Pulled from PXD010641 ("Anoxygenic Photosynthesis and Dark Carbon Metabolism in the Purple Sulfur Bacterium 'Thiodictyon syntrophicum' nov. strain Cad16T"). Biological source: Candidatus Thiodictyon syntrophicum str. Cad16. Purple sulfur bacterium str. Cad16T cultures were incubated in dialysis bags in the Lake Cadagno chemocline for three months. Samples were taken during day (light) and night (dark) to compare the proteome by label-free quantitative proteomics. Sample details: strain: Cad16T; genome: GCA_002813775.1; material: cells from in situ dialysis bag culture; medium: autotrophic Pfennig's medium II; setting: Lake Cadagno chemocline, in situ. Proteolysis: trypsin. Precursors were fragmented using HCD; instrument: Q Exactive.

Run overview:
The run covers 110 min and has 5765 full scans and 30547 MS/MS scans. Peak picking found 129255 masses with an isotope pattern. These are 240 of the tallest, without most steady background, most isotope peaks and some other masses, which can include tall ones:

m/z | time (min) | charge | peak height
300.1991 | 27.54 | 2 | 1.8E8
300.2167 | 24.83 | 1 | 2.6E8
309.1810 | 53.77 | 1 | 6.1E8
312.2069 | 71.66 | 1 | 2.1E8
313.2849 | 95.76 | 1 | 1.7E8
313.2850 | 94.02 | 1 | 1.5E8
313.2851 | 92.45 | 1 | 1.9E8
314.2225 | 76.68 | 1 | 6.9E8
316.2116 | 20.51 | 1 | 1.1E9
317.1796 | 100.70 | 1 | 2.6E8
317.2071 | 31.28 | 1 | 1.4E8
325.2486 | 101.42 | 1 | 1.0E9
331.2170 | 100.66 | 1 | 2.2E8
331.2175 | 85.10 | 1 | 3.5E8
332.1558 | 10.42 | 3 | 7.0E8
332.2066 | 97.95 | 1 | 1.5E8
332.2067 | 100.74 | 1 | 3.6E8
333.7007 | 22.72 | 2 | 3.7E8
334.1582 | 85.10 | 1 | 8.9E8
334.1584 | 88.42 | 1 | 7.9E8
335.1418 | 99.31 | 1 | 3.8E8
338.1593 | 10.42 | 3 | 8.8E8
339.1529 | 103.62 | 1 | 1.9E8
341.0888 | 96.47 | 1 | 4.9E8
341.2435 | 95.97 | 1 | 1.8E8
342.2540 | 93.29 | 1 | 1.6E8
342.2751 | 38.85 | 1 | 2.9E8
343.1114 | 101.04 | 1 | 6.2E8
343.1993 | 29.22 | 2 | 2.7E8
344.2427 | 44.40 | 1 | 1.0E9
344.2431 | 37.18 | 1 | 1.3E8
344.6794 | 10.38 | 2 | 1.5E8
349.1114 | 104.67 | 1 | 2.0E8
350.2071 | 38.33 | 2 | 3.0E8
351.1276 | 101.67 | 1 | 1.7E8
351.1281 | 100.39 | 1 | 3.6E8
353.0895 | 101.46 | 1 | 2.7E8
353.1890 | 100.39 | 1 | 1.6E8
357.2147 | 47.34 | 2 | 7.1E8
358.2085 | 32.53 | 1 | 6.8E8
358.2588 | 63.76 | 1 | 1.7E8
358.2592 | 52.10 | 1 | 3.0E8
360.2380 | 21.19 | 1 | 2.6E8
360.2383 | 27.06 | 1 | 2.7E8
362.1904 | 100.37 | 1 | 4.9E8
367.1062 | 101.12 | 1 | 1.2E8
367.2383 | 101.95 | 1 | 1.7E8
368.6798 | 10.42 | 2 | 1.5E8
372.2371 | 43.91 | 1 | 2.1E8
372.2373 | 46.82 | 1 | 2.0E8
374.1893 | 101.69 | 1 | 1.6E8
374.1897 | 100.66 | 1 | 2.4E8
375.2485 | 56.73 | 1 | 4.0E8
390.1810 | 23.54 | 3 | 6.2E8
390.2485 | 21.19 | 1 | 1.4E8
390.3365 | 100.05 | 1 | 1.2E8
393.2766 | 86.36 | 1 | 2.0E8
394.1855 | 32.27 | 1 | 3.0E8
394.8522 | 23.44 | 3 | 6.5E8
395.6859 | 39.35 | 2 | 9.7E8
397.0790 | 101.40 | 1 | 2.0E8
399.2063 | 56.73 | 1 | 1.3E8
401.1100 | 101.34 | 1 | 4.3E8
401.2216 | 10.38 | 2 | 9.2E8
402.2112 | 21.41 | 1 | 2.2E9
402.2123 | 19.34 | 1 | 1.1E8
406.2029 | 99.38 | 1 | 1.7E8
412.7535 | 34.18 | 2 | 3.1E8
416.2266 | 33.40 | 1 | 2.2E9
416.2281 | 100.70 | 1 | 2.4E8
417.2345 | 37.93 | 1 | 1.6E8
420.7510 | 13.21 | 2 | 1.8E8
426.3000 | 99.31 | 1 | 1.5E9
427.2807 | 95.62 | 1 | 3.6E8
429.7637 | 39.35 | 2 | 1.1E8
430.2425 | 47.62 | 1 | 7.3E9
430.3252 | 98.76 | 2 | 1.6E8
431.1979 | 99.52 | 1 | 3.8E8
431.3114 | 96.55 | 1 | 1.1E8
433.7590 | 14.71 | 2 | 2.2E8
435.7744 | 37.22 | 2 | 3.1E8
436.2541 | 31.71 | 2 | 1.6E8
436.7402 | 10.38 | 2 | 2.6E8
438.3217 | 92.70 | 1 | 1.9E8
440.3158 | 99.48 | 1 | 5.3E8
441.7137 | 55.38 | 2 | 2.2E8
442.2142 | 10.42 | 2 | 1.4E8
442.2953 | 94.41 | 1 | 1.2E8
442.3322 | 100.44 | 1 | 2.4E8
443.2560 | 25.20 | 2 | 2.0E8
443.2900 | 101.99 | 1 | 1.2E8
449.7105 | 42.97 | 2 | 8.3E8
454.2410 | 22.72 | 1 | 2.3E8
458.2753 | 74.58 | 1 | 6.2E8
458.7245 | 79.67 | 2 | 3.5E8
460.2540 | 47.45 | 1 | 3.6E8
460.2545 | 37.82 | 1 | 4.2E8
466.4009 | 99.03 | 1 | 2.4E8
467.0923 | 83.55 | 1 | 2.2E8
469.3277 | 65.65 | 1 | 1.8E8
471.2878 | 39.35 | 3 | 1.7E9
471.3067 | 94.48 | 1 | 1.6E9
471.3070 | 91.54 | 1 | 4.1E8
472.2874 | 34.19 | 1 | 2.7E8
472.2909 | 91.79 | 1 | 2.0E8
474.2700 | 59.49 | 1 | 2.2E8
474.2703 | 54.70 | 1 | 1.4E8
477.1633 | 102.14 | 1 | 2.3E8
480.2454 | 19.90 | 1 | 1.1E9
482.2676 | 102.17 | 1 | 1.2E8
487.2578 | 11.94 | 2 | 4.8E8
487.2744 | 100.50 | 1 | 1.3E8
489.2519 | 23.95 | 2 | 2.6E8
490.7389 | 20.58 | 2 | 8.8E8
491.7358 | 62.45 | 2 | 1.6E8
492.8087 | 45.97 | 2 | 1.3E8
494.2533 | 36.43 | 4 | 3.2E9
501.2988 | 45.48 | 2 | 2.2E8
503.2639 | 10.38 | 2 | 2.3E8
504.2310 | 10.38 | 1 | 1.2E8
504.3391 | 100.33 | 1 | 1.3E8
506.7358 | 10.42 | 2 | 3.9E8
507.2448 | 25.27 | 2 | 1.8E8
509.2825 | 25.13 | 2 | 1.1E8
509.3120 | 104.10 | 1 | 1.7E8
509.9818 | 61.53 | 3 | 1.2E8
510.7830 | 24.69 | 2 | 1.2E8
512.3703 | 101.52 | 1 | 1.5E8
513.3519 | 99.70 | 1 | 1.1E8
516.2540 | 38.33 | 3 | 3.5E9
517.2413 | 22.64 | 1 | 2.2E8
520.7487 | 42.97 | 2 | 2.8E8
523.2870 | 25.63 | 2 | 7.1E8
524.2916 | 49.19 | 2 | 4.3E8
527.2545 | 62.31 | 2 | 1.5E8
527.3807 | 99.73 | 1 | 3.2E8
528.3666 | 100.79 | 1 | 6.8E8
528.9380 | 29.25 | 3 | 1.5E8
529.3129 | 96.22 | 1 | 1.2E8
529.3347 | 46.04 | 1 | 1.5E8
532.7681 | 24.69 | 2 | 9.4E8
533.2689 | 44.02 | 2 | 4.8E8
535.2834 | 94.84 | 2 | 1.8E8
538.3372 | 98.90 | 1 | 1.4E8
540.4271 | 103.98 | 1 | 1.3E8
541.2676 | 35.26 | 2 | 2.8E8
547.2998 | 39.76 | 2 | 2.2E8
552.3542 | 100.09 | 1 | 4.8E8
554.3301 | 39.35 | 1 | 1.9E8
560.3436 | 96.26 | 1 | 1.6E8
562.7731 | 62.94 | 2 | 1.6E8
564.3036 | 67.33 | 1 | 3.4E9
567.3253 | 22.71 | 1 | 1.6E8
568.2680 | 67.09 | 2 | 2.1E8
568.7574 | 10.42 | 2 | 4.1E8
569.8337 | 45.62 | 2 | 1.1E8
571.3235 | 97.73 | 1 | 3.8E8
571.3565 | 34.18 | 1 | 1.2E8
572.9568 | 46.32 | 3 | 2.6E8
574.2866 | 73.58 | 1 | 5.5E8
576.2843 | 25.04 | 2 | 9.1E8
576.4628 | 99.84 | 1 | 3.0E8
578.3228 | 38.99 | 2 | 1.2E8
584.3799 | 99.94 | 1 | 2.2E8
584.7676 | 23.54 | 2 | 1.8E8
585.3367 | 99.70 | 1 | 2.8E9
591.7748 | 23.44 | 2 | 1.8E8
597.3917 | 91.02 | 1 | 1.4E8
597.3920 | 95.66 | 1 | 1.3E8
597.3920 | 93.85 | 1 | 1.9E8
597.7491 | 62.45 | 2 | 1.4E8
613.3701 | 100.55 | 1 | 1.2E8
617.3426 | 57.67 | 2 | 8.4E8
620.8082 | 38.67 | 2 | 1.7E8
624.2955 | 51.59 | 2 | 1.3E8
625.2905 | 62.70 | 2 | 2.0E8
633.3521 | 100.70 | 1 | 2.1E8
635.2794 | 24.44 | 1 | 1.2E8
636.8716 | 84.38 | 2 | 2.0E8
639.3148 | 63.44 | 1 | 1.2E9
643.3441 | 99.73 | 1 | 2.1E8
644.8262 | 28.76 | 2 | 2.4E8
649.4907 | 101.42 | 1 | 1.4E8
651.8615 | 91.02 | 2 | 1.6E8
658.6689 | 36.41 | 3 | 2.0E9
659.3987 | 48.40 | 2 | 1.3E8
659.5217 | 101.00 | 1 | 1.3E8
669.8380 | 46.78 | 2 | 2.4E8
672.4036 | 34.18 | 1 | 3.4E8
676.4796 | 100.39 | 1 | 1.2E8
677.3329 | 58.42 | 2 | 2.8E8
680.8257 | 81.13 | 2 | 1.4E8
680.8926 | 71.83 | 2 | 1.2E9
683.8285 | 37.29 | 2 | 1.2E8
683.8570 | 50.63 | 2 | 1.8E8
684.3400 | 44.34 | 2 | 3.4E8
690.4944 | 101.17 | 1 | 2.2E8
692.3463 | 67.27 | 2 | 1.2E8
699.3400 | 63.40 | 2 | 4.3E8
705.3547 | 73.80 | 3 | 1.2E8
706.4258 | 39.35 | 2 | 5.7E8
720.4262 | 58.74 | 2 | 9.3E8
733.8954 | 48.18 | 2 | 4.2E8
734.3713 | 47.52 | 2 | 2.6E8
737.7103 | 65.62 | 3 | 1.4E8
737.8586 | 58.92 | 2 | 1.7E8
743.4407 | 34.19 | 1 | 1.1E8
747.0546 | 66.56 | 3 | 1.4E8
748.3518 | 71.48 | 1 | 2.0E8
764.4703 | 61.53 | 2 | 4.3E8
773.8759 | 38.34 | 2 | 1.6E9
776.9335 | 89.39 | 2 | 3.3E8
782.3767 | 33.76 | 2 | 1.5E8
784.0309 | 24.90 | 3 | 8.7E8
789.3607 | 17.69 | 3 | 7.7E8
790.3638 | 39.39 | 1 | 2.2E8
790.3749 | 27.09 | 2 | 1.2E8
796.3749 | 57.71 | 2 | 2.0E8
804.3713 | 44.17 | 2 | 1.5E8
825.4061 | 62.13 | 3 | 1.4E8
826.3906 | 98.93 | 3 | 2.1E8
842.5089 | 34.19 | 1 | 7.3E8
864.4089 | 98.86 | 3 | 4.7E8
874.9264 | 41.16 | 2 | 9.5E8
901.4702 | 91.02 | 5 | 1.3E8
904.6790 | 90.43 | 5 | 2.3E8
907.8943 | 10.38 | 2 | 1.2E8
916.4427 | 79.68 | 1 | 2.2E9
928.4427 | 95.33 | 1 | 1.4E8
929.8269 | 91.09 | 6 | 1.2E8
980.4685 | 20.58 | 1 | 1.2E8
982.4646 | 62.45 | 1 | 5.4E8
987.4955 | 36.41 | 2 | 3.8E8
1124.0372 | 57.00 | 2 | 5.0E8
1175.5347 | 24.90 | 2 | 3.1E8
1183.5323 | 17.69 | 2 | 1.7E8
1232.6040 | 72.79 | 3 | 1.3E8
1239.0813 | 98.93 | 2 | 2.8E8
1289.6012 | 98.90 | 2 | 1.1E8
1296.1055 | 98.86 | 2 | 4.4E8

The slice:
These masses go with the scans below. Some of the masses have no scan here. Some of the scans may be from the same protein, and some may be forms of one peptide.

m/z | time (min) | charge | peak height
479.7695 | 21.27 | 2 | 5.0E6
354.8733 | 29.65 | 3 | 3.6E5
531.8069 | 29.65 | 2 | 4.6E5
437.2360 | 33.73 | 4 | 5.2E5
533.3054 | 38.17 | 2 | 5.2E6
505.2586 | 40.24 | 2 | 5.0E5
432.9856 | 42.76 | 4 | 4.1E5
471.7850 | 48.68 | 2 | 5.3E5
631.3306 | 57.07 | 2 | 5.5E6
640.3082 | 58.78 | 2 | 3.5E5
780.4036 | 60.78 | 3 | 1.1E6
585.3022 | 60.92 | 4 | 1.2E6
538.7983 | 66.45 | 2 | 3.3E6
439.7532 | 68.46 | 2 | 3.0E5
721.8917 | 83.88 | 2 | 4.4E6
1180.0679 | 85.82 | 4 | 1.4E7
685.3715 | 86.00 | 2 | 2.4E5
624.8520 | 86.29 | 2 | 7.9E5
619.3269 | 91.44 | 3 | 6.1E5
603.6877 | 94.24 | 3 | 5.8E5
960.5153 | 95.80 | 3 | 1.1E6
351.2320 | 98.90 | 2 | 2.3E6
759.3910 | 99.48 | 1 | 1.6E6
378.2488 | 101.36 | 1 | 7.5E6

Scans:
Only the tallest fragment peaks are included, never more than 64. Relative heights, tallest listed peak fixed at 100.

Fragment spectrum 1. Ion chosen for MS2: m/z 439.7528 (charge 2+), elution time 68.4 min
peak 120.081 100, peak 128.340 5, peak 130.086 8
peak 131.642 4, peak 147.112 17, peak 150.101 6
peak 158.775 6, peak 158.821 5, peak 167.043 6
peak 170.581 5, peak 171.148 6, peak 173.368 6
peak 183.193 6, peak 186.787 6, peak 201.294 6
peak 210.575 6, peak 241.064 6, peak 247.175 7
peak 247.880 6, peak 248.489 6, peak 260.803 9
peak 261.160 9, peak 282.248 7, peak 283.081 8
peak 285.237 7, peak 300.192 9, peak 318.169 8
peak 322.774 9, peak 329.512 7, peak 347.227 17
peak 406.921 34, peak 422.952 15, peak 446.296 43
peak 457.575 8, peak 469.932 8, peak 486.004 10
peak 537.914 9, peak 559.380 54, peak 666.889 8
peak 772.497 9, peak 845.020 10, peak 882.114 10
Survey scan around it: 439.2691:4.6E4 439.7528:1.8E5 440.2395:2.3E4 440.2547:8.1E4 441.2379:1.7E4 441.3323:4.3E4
Plausible peptides:
1. DGFLVSLK	80%
2. another sequence or form	20%
Ion assignments: 120.081 = Imm-F; 559.380 = y_5; 446.296 = y_4; 147.112 = y_1; 347.227 = y_3; 300.192 = int(LVS); 261.160 = int(FL); 130.086 = y_1-17

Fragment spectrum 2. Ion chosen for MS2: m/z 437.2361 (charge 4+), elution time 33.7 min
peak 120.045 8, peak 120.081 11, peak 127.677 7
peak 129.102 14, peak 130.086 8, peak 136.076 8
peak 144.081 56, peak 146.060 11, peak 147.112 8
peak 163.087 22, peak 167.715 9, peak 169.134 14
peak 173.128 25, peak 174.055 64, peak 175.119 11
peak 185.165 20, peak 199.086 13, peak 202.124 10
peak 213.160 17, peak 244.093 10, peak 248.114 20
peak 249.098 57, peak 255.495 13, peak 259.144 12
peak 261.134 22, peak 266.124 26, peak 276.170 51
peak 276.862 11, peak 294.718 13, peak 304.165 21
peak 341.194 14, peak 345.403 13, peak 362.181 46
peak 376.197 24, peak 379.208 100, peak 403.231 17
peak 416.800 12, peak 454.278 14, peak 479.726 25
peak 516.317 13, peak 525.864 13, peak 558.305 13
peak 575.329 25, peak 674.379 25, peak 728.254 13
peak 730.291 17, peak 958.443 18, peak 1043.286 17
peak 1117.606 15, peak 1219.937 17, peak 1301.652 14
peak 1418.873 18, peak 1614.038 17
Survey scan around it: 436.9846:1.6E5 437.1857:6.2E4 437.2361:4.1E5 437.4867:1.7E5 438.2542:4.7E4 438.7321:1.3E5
Plausible peptides:
1. QHIPVLVNENM[Oxidation]IGHK picked at isotope +1	99%
Ion assignments: 379.208 = b_3; 249.098 = b_2-17; 362.181 = b_3-17; 266.124 = b_2; 479.726 = y_8^2; 575.329 = b_5; 248.114 = b_2-18; 958.443 = y_8; 341.194 = y_3; 129.102 = y_1-18; 454.278 = y_4; 558.305 = b_5-17; 147.112 = y_1; 130.086 = y_1-17

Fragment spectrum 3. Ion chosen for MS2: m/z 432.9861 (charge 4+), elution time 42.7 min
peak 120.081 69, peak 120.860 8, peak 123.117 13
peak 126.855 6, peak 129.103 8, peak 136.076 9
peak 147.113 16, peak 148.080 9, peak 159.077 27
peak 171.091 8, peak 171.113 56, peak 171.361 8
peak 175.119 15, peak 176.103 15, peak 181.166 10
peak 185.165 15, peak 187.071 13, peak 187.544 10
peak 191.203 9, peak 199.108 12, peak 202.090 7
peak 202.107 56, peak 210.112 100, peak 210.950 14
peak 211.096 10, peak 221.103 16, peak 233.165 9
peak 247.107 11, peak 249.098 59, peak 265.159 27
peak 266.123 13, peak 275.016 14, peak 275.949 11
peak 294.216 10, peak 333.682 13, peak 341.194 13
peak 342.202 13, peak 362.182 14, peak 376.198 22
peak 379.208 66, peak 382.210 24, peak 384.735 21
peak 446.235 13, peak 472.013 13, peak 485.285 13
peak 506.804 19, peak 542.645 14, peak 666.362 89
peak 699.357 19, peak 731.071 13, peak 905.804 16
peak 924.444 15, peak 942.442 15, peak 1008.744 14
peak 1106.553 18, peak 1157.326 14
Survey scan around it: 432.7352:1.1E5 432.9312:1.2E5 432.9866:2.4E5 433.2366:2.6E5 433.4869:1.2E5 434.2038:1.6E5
Plausible peptides:
1. QHIPVLVNENMIGHK	80%
2. another sequence or form	20%
Ion assignments: 379.208 = b_3; 249.098 = b_2-17; 699.357 = y_6; 147.113 = y_1; 942.442 = y_8; 924.444 = y_8-18; 362.182 = b_3-17; 266.123 = b_2; 341.194 = y_3; 129.103 = y_1-18

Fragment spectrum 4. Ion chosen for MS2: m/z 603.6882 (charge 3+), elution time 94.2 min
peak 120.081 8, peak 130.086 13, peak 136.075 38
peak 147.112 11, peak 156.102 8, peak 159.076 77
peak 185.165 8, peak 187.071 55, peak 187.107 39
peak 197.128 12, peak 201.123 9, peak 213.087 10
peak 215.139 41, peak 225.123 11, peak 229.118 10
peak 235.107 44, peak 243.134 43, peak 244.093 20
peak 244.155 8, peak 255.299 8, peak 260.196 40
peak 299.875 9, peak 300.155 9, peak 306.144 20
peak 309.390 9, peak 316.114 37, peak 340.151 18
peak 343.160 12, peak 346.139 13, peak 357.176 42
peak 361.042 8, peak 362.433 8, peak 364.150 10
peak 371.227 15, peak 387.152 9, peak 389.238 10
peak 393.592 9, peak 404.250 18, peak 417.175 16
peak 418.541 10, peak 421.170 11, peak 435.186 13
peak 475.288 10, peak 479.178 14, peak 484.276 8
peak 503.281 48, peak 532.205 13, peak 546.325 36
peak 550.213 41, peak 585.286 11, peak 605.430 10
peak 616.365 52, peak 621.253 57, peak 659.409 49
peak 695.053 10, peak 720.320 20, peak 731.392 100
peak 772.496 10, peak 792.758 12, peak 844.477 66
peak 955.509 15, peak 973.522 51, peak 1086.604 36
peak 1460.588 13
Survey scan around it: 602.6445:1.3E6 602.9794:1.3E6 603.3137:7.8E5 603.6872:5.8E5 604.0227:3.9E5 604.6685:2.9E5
Plausible peptides:
1. LEGTNAPLGLALLAASGLK	99%
Ion assignments: 659.409 = y_7; 243.134 = b_2; 215.139 = a_2; 260.196 = y_2; 546.325 = y_6; 404.250 = y_4; 130.086 = y_1-17; 147.112 = y_1; 225.123 = b_2-18; 475.288 = y_5; 772.496 = y_8; 300.155 = b_3
Apparently also in the isolation window: DAEYAAVIEIDLNELK, 3+, precursor 602.65. Ions: 187.071 = b_2; 316.114 = b_3; 389.238 = y_3; 479.178 = b_4; 503.281 = y_4; 550.213 = b_5; 616.365 = y_5; 621.253 = b_6; 720.320 = b_7; 731.392 = y_6; 844.477 = y_7; 973.522 = y_8; 1086.604 = y_9

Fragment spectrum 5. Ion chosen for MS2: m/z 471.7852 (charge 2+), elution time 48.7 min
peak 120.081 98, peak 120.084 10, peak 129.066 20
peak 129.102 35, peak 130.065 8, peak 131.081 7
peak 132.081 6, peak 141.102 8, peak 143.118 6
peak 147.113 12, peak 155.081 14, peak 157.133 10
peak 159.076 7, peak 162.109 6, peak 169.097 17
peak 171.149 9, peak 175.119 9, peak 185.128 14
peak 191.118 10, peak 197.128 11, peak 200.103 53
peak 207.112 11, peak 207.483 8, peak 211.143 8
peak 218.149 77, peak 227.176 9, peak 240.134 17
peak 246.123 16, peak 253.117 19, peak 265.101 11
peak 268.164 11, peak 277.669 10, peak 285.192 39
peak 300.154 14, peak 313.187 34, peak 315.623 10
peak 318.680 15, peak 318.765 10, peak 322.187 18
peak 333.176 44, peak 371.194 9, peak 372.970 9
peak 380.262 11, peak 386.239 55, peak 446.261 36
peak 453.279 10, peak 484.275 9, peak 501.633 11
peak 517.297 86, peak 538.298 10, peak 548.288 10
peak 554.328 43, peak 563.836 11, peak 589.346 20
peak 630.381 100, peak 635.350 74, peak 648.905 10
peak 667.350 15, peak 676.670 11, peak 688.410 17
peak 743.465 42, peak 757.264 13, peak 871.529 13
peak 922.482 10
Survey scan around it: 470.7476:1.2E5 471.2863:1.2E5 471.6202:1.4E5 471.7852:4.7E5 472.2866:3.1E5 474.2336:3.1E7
Plausible peptides:
1. AGALLALDAK	99%
Ion assignments: 630.381 = y_6; 517.297 = y_5; 218.149 = y_2; 200.103 = b_3; 333.176 = y_3; 743.465 = y_7; 285.192 = a_4; 446.261 = y_4; 129.102 = y_1-18; 313.187 = b_4; 129.066 = b_2; 300.154 = int(ALD); 871.529 = y_9; 147.113 = y_1; 371.194 = int(ALDA)

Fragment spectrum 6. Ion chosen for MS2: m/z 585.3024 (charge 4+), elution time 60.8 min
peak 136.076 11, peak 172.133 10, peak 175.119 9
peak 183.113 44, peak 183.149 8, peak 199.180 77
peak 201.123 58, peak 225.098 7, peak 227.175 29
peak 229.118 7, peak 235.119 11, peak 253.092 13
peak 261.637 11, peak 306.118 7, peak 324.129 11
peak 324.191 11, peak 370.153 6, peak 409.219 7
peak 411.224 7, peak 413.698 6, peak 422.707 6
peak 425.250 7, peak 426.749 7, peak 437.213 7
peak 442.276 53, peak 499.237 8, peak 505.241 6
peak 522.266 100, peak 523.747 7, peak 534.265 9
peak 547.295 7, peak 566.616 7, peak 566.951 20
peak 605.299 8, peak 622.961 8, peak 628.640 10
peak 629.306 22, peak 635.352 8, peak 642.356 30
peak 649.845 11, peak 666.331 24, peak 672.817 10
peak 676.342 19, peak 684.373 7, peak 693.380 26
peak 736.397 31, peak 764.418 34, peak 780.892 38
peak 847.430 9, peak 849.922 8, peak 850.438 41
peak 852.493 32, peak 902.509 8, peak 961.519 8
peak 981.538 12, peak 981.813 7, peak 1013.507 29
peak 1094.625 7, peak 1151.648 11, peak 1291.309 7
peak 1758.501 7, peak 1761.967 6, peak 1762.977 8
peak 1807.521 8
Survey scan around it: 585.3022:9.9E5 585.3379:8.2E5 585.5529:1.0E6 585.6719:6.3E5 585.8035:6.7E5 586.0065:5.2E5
Plausible peptides:
1. EVLLADHPELAHYNTLPYSR	99%
Ion assignments: 522.266 = y_4; 201.123 = a_2; 850.438 = y_7; 780.892 = y_13^2; 736.397 = y_6; 1013.507 = y_8; 666.331 = y_17^3; 324.129 = int(ADH); 261.637 = y_4^2; 136.076 = Imm-Y; 324.191 = b_3-18; 628.640 = y_16^3; 175.119 = y_1; 635.352 = y_5; 229.118 = b_2; 437.213 = int(LADH); 411.224 = int(PELA); 566.616 = y_14^3; 505.241 = y_4-17

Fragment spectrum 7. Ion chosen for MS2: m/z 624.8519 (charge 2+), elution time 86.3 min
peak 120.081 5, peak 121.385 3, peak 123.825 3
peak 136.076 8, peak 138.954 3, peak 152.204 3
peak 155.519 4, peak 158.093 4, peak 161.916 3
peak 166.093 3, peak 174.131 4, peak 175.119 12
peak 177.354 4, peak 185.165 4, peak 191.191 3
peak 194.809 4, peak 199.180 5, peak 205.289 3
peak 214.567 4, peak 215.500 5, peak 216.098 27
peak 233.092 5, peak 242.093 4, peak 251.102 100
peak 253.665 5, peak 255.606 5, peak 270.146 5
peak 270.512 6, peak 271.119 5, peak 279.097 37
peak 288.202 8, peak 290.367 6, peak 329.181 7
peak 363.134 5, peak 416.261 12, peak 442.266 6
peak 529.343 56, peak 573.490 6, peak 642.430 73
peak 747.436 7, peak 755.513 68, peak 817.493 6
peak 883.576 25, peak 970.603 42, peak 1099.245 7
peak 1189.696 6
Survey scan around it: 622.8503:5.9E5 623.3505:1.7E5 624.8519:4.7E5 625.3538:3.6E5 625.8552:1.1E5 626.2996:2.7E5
Plausible peptides:
1. DYSQLLLQIR	99%
Ion assignments: 251.102 = a_2; 642.430 = y_5; 755.513 = y_6; 529.343 = y_4; 970.603 = y_8; 279.097 = b_2; 216.098 = int(SQ); 883.576 = y_7; 416.261 = y_3; 175.119 = y_1; 288.202 = y_2; 136.076 = Imm-Y; 329.181 = int(SQL); 442.266 = int(SQLL); 158.093 = y_1-17

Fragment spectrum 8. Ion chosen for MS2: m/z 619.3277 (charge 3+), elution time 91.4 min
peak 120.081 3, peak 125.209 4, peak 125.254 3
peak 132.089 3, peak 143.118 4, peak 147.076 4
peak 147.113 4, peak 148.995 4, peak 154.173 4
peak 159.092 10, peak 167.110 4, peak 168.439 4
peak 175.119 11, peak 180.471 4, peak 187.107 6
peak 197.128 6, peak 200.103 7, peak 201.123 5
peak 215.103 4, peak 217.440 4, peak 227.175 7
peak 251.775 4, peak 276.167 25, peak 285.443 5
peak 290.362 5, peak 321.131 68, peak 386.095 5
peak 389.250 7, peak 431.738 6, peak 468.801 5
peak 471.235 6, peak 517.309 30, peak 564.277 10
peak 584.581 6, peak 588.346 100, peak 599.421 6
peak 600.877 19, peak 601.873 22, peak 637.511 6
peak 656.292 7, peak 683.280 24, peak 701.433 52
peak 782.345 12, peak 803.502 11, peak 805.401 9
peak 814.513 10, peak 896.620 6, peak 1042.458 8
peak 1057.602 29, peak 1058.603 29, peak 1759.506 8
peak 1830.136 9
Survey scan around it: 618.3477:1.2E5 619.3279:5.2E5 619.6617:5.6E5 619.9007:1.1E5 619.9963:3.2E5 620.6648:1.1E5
Plausible peptides:
1. WGGAVDNVGGELLAQITR	99%
Ion assignments: 588.346 = y_5; 701.433 = y_6; 517.309 = y_4; 1058.603 = y_10 isotope; 1057.602 = y_10; 276.167 = y_2; 683.280 = b_7-17; 782.345 = b_8-17; 175.119 = y_1; 814.513 = y_7; 159.092 = Imm-W; 1042.458 = b_11; 227.175 = int(LL); 200.103 = int(AQ); 389.250 = y_3; 471.235 = b_5; 187.107 = int(VD-28); 215.103 = int(VD)

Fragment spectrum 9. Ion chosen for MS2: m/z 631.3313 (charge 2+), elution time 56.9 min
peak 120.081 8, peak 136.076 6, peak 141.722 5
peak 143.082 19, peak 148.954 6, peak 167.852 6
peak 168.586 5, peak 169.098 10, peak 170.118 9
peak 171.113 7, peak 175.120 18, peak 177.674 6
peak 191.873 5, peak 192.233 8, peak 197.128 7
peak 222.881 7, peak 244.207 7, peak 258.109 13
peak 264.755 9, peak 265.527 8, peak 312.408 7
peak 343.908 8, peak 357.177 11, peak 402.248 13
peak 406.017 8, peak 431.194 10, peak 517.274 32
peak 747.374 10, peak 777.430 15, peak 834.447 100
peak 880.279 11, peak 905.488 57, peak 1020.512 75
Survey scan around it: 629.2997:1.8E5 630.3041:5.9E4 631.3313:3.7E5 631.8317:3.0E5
Plausible peptides:
1. AAVDAGFIDQVR	99%
Ion assignments: 834.447 = y_7; 1020.512 = y_9; 905.488 = y_8; 517.274 = y_4; 143.082 = b_2; 175.120 = y_1; 777.430 = y_6; 402.248 = y_3; 357.177 = b_4; 120.081 = Imm-F; 171.113 = int(AV)

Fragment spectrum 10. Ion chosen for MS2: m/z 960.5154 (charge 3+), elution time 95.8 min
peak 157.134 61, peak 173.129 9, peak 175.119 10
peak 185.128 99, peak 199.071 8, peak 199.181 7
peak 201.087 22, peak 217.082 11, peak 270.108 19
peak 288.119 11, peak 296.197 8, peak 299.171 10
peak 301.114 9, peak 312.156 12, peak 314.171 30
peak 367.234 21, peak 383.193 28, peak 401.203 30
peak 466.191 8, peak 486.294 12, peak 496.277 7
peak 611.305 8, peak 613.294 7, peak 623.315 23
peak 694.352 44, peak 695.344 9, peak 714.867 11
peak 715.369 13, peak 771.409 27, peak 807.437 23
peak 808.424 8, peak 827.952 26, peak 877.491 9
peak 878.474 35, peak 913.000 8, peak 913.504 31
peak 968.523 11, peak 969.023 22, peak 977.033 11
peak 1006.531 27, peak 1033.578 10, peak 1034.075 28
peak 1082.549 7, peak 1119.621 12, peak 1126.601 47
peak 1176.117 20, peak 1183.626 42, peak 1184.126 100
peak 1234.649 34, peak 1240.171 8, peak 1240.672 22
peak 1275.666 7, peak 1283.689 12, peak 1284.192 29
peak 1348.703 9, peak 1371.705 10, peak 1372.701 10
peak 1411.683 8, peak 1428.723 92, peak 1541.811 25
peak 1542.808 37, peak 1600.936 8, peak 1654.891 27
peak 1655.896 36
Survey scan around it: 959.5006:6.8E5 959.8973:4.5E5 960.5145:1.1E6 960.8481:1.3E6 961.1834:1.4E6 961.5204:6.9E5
Plausible peptides:
1. LAESLNGELQAVLIGHDLQALAAETFR	99%
Ion assignments: 1184.126 = y_22^2 isotope; 185.128 = b_2; 1428.723 = y_13; 157.134 = a_2; 1126.601 = y_21^2; 694.352 = y_6; 1183.626 = y_22^2; 1542.808 = y_14 isotope; 1655.896 = y_15 isotope; 878.474 = y_8; 1234.649 = y_11; 401.203 = b_4; 314.171 = b_3; 1284.192 = y_24^2 isotope; 383.193 = b_4-18; 771.409 = y_14^2; 1654.891 = y_15; 1006.531 = y_9; 827.952 = y_15^2; 1541.811 = y_14; 623.315 = y_5; 807.437 = y_7; 969.023 = y_18-17^2 isotope; 1240.672 = y_23^2 isotope; 201.087 = int(AE); 270.108 = int(AES-18); 715.369 = y_13^2 isotope; 1119.621 = y_10; 1283.689 = y_24^2; 714.867 = y_13^2; 977.033 = y_18^2; 968.523 = y_18-17^2; 217.082 = int(ES); 288.119 = int(AES); 1033.578 = y_19^2; 299.171 = int(QAV); 1371.705 = y_12; 1372.701 = y_12 isotope; 175.119 = y_1; 301.114 = int(NGE); 877.491 = y_16^2; 199.071 = int(ES-18); 1411.683 = y_13-17; 611.305 = b_6-17; 1240.171 = y_23^2; 913.000 = y_17^2; 496.277 = b_5-18

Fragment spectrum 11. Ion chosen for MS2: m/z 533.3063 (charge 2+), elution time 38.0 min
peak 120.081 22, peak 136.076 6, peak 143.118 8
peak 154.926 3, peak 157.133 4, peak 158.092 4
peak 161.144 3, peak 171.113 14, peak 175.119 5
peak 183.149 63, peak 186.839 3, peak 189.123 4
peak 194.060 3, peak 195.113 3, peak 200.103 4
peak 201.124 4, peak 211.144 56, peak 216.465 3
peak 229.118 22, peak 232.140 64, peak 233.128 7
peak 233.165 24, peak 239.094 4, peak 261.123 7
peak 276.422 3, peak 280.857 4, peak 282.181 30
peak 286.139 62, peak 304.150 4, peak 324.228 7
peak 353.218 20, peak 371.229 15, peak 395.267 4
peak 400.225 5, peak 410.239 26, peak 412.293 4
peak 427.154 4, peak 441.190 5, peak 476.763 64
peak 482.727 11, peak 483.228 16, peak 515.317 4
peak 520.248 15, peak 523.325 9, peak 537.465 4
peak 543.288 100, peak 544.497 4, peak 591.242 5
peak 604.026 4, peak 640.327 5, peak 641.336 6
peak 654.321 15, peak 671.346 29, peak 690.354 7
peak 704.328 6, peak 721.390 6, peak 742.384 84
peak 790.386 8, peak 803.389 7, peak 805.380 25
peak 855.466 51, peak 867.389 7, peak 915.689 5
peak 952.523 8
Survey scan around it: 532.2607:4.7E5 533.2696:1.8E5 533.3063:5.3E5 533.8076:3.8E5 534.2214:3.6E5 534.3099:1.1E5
Plausible peptides:
1. IPLAQPVDGR	99%
Ion assignments: 543.288 = y_5; 742.384 = y_7; 232.140 = y_2; 476.763 = y_9^2; 183.149 = a_2; 211.144 = b_2; 855.466 = y_8; 282.181 = int(PLA); 671.346 = y_6; 410.239 = int(PLAQ); 654.321 = y_6-17; 523.325 = b_5; 952.523 = y_9; 324.228 = b_3; 175.119 = y_1; 158.092 = y_1-17; 395.267 = b_4; 200.103 = int(AQ)

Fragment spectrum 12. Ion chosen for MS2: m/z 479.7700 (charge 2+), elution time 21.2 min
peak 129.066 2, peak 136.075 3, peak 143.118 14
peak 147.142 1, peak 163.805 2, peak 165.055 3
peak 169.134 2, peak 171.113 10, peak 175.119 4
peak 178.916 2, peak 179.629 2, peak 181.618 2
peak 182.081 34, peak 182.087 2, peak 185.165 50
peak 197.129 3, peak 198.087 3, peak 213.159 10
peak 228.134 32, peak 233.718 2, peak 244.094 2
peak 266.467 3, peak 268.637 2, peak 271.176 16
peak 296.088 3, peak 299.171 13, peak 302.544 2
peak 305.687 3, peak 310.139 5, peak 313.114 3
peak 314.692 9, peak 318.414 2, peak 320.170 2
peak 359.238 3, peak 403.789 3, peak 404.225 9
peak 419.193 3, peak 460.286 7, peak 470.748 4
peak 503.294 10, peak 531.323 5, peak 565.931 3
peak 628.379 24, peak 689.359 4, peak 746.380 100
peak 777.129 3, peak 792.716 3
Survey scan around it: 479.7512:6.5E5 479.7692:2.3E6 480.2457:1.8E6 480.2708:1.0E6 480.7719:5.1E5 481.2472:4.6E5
Plausible peptides:
1. VIGGEVAGTR	85%
2. another sequence or form	15%
Ion assignments: 746.380 = y_8; 185.165 = a_2; 228.134 = int(IGG); 143.118 = int(IG-28); 213.159 = b_2; 171.113 = int(IG); 503.294 = y_5; 404.225 = y_4; 689.359 = y_7; 175.119 = y_1; 244.094 = int(GGE); 129.066 = int(AG)

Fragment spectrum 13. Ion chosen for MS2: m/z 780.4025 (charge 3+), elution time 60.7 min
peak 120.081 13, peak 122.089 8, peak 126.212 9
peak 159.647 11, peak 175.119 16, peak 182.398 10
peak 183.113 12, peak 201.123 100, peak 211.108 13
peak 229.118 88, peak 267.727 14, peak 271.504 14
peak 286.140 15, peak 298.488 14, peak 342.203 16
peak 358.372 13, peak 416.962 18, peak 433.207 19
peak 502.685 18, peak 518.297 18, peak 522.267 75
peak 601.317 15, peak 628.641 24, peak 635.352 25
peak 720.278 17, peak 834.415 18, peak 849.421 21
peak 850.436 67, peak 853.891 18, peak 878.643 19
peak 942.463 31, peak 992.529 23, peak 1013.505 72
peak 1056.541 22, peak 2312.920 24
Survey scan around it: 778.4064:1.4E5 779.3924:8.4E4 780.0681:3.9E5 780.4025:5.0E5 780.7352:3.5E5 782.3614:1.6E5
Plausible peptides:
1. EVLLADHPELAHYNTLPYSR picked at isotope +1	90%
Ion assignments: 201.123 = a_2; 229.118 = b_2; 522.267 = y_4; 1013.505 = y_8; 850.436 = y_7; 942.463 = y_16^2; 635.352 = y_5; 849.421 = y_14^2; 342.203 = b_3; 175.119 = y_1; 211.108 = b_2-18

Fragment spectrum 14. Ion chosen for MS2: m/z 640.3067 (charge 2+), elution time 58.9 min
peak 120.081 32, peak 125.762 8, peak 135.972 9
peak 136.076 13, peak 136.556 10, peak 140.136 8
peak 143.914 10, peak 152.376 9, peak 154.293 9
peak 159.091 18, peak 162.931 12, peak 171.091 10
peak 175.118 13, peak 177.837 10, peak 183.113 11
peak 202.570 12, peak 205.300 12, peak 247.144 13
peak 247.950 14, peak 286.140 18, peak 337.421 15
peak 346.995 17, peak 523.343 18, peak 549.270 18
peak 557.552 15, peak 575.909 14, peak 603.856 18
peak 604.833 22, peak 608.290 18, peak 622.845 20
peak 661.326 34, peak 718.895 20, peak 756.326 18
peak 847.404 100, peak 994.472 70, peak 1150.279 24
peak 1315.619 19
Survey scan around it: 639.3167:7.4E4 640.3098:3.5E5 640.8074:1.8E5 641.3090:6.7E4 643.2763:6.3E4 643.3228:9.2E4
Plausible peptides:
1. ADVFWNSEVGR	80%
2. another sequence or form	20%
Ion assignments: 847.404 = y_7; 994.472 = y_8; 661.326 = y_6; 120.081 = Imm-F; 286.140 = b_3; 159.091 = Imm-W; 175.118 = y_1

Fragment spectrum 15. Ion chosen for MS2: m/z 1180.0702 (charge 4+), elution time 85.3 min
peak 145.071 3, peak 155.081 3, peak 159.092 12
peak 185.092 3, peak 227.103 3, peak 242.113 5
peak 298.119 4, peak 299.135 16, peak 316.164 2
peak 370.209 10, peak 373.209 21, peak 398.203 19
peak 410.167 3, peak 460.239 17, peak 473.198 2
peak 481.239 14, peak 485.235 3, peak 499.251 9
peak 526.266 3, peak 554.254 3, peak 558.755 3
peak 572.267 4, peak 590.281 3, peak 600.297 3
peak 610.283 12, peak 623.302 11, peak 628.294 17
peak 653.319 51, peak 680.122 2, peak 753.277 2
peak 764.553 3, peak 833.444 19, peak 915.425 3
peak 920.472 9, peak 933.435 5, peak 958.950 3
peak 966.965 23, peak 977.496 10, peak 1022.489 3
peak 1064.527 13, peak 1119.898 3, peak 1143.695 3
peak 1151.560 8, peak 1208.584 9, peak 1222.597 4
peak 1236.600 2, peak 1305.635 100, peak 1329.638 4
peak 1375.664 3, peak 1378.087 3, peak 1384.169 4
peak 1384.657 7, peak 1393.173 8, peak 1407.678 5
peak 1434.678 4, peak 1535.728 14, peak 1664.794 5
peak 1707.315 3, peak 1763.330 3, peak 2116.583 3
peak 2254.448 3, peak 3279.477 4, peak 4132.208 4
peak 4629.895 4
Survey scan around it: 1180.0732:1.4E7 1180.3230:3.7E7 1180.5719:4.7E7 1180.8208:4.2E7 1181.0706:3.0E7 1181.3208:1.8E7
Plausible peptides: unassigned

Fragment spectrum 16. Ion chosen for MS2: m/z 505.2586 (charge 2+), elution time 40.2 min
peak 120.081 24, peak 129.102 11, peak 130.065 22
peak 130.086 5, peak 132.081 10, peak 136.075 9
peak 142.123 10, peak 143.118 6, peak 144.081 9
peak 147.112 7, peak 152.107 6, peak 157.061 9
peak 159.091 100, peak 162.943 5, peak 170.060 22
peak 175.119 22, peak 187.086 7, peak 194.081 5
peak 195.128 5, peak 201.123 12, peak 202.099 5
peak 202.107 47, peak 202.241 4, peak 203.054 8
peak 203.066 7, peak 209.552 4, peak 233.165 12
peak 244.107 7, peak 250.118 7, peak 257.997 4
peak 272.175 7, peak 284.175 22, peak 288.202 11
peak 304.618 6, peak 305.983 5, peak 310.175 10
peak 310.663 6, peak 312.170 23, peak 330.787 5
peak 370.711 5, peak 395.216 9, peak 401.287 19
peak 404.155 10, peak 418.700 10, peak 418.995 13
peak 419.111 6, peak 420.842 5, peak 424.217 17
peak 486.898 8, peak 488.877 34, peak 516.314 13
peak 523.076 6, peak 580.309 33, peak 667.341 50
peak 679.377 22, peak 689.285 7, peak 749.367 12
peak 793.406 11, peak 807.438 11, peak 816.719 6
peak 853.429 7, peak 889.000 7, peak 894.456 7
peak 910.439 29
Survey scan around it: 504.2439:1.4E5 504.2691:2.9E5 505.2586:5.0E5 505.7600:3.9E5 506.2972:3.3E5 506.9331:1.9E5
Plausible peptides:
1. VGWSGVNYK	99%
Ion assignments: 159.091 = Imm-W; 667.341 = y_6; 580.309 = y_5; 910.439 = y_8; 424.217 = y_3; 129.102 = a_2; 418.700 = y_7-17^2; 310.175 = y_2; 136.075 = Imm-Y; 147.112 = y_1; 130.086 = y_1-17

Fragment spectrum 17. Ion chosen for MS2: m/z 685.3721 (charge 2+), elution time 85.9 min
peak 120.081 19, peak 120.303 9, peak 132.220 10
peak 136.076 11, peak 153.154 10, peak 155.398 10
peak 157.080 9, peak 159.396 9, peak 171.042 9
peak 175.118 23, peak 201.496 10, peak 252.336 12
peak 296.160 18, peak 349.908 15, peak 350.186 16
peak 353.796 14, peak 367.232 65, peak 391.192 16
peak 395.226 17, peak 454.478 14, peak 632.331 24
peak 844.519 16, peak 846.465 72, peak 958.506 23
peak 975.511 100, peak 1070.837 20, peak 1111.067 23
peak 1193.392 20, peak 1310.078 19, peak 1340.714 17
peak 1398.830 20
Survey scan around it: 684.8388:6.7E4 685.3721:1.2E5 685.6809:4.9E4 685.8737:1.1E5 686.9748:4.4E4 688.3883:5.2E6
Plausible peptides:
1. [Gln->pyro-Glu]-QALVETIQLSER	99%
Ion assignments: 975.511 = y_8; 846.465 = y_7; 367.232 = a_4; 632.331 = y_5; 175.118 = y_1; 296.160 = b_3; 395.226 = b_4; 391.192 = y_3

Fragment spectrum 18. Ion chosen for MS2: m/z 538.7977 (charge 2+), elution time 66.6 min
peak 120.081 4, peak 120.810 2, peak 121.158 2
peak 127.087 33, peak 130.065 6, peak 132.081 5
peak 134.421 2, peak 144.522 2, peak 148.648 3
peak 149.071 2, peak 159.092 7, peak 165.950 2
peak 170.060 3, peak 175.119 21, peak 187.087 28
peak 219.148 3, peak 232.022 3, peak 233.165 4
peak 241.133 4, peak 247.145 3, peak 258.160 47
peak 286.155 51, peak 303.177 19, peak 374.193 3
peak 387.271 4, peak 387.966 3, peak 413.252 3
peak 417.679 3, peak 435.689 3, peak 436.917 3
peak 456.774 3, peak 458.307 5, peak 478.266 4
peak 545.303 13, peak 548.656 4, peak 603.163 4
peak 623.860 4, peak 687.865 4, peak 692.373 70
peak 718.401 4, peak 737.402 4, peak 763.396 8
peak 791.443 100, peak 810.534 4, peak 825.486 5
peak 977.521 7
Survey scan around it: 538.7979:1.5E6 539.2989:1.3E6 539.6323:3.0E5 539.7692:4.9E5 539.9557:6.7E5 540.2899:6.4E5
Plausible peptides:
1. VWVFIEQR	99%
Ion assignments: 791.443 = y_6; 692.373 = y_5; 286.155 = b_2; 258.160 = a_2; 175.119 = y_1; 303.177 = y_2; 545.303 = y_4; 159.092 = Imm-W; 977.521 = y_7; 120.081 = Imm-F; 219.148 = int(VF-28); 247.145 = int(VF)

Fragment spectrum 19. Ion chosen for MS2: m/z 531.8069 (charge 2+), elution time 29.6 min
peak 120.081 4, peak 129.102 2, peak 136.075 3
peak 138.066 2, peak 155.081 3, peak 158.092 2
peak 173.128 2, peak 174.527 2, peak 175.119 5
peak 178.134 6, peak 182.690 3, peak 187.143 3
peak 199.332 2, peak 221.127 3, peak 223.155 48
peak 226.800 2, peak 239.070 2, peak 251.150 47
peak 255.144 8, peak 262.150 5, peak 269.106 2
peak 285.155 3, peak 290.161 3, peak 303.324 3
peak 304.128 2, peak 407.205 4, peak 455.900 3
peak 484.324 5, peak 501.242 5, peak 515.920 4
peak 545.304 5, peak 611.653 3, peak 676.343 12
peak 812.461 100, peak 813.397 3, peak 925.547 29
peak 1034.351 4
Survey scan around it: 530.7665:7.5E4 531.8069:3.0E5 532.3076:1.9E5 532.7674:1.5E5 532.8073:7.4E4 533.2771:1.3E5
Plausible peptides:
1. HLGAAEVLPR	90%
Ion assignments: 812.461 = y_8; 223.155 = a_2; 251.150 = b_2; 925.547 = y_9; 255.144 = y_2-17; 484.324 = y_4; 175.119 = y_1; 290.161 = b_3-18; 158.092 = y_1-17

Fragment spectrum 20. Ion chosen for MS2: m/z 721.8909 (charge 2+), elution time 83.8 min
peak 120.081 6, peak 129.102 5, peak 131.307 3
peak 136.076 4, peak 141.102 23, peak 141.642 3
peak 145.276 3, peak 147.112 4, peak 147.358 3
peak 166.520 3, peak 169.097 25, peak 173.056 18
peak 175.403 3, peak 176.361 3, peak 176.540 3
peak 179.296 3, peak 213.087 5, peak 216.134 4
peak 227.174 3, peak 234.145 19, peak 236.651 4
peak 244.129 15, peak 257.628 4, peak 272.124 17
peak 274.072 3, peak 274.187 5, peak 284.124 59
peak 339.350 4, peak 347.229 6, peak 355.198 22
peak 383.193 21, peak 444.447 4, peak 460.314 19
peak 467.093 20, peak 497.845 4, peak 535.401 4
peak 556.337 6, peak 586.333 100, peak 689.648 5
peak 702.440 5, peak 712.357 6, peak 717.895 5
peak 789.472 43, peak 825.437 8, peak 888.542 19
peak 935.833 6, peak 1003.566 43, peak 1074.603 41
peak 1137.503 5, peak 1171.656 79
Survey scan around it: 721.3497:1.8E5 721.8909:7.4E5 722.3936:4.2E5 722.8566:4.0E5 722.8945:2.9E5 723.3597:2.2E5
Plausible peptides:
1. DGVPADVSLELLSK	99%
Ion assignments: 586.333 = y_11^2; 1171.656 = y_11; 284.124 = int(PAD); 789.472 = y_7; 1003.566 = y_9; 1074.603 = y_10; 169.097 = int(PA); 141.102 = int(PA-28); 383.193 = int(VPAD); 888.542 = y_8; 234.145 = y_2; 460.314 = y_4; 173.056 = b_2; 272.124 = b_3; 244.129 = a_3; 347.229 = y_3; 702.440 = y_6; 129.102 = y_1-18; 216.134 = y_2-18; 147.112 = y_1; 227.174 = int(LL)

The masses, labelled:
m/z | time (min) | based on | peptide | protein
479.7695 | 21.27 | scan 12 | VIGGEVAGTR | Electron transfer flavoprotein subunit alpha (A0A2K8U9R0)
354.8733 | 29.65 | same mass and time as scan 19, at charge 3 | HLGAAEVLPR | Oxidoreductase (A0A2K8UEA7)
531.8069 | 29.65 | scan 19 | HLGAAEVLPR | Oxidoreductase (A0A2K8UEA7)
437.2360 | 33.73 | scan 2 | QHIPVLVNENM[Oxidation]IGHK picked at isotope +1 | rpsS
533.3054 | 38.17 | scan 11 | IPLAQPVDGR | Electron transfer flavoprotein subunit alpha (A0A2K8U9R0)
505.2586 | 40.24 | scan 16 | VGWSGVNYK | Oxidoreductase (A0A2K8UEA7)
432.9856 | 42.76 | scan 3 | QHIPVLVNENMIGHK (uncertain) | rpsS, if the peptide is right
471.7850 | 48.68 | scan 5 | AGALLALDAK | sucC
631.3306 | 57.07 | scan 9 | AAVDAGFIDQVR | Electron transfer flavoprotein subunit alpha (A0A2K8U9R0)
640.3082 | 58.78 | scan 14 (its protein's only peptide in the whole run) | ADVFWNSEVGR (uncertain) | Iron ABC transporter substrate-binding protein (A0A2K8UAE5), if the peptide is right (rests on one peptide)
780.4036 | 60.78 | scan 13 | EVLLADHPELAHYNTLPYSR picked at isotope +1 | Electron transfer flavoprotein subunit alpha (A0A2K8U9R0)
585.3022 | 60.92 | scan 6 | EVLLADHPELAHYNTLPYSR | Electron transfer flavoprotein subunit alpha (A0A2K8U9R0)
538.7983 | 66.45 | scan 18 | VWVFIEQR | Electron transfer flavoprotein subunit alpha (A0A2K8U9R0)
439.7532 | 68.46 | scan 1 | DGFLVSLK (uncertain) | Peptidase S16 (A0A2K8UDQ5), if the peptide is right
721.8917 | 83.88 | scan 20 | DGVPADVSLELLSK | Electron transfer flavoprotein subunit alpha (A0A2K8U9R0)
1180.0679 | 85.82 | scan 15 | unlabelled | -
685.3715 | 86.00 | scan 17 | [Gln->pyro-Glu]-QALVETIQLSER | Peptidase S16 (A0A2K8UDQ5)
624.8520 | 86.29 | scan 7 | DYSQLLLQIR | Electron transfer flavoprotein subunit alpha (A0A2K8U9R0)
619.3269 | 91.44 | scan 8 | WGGAVDNVGGELLAQITR | Oxidoreductase (A0A2K8UEA7)
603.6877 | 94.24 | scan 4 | LEGTNAPLGLALLAASGLK | sucC
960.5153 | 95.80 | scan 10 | LAESLNGELQAVLIGHDLQALAAETFR | Electron transfer flavoprotein subunit alpha (A0A2K8U9R0)
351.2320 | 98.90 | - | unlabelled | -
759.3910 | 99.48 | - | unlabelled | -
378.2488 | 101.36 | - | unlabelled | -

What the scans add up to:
- Scans 4 and 5: 2 peptides of Succinate--CoA ligase [ADP-forming] subunit beta (sucC, A0A2K8U246, Candidatus Thiodictyon). These scans cover residues 206-215 and 349-367 of its 389 residues.
- Scans 6, 7, 9, 10, 11, 12, 13, 18 and 20: 8 peptides of Electron transfer flavoprotein subunit alpha (THSYN_13020, A0A2K8U9R0, Candidatus Thiodictyon). These scans cover residues 8-29, 33-59, 64-83, 138-147, 178-187 and 244-265 of its 339 residues.
- Scans 8, 16 and 19: 3 peptides of Oxidoreductase (THSYN_24365, A0A2K8UEA7, Candidatus Thiodictyon). These scans cover residues 37-45, 192-201 and 216-233 of its 328 residues.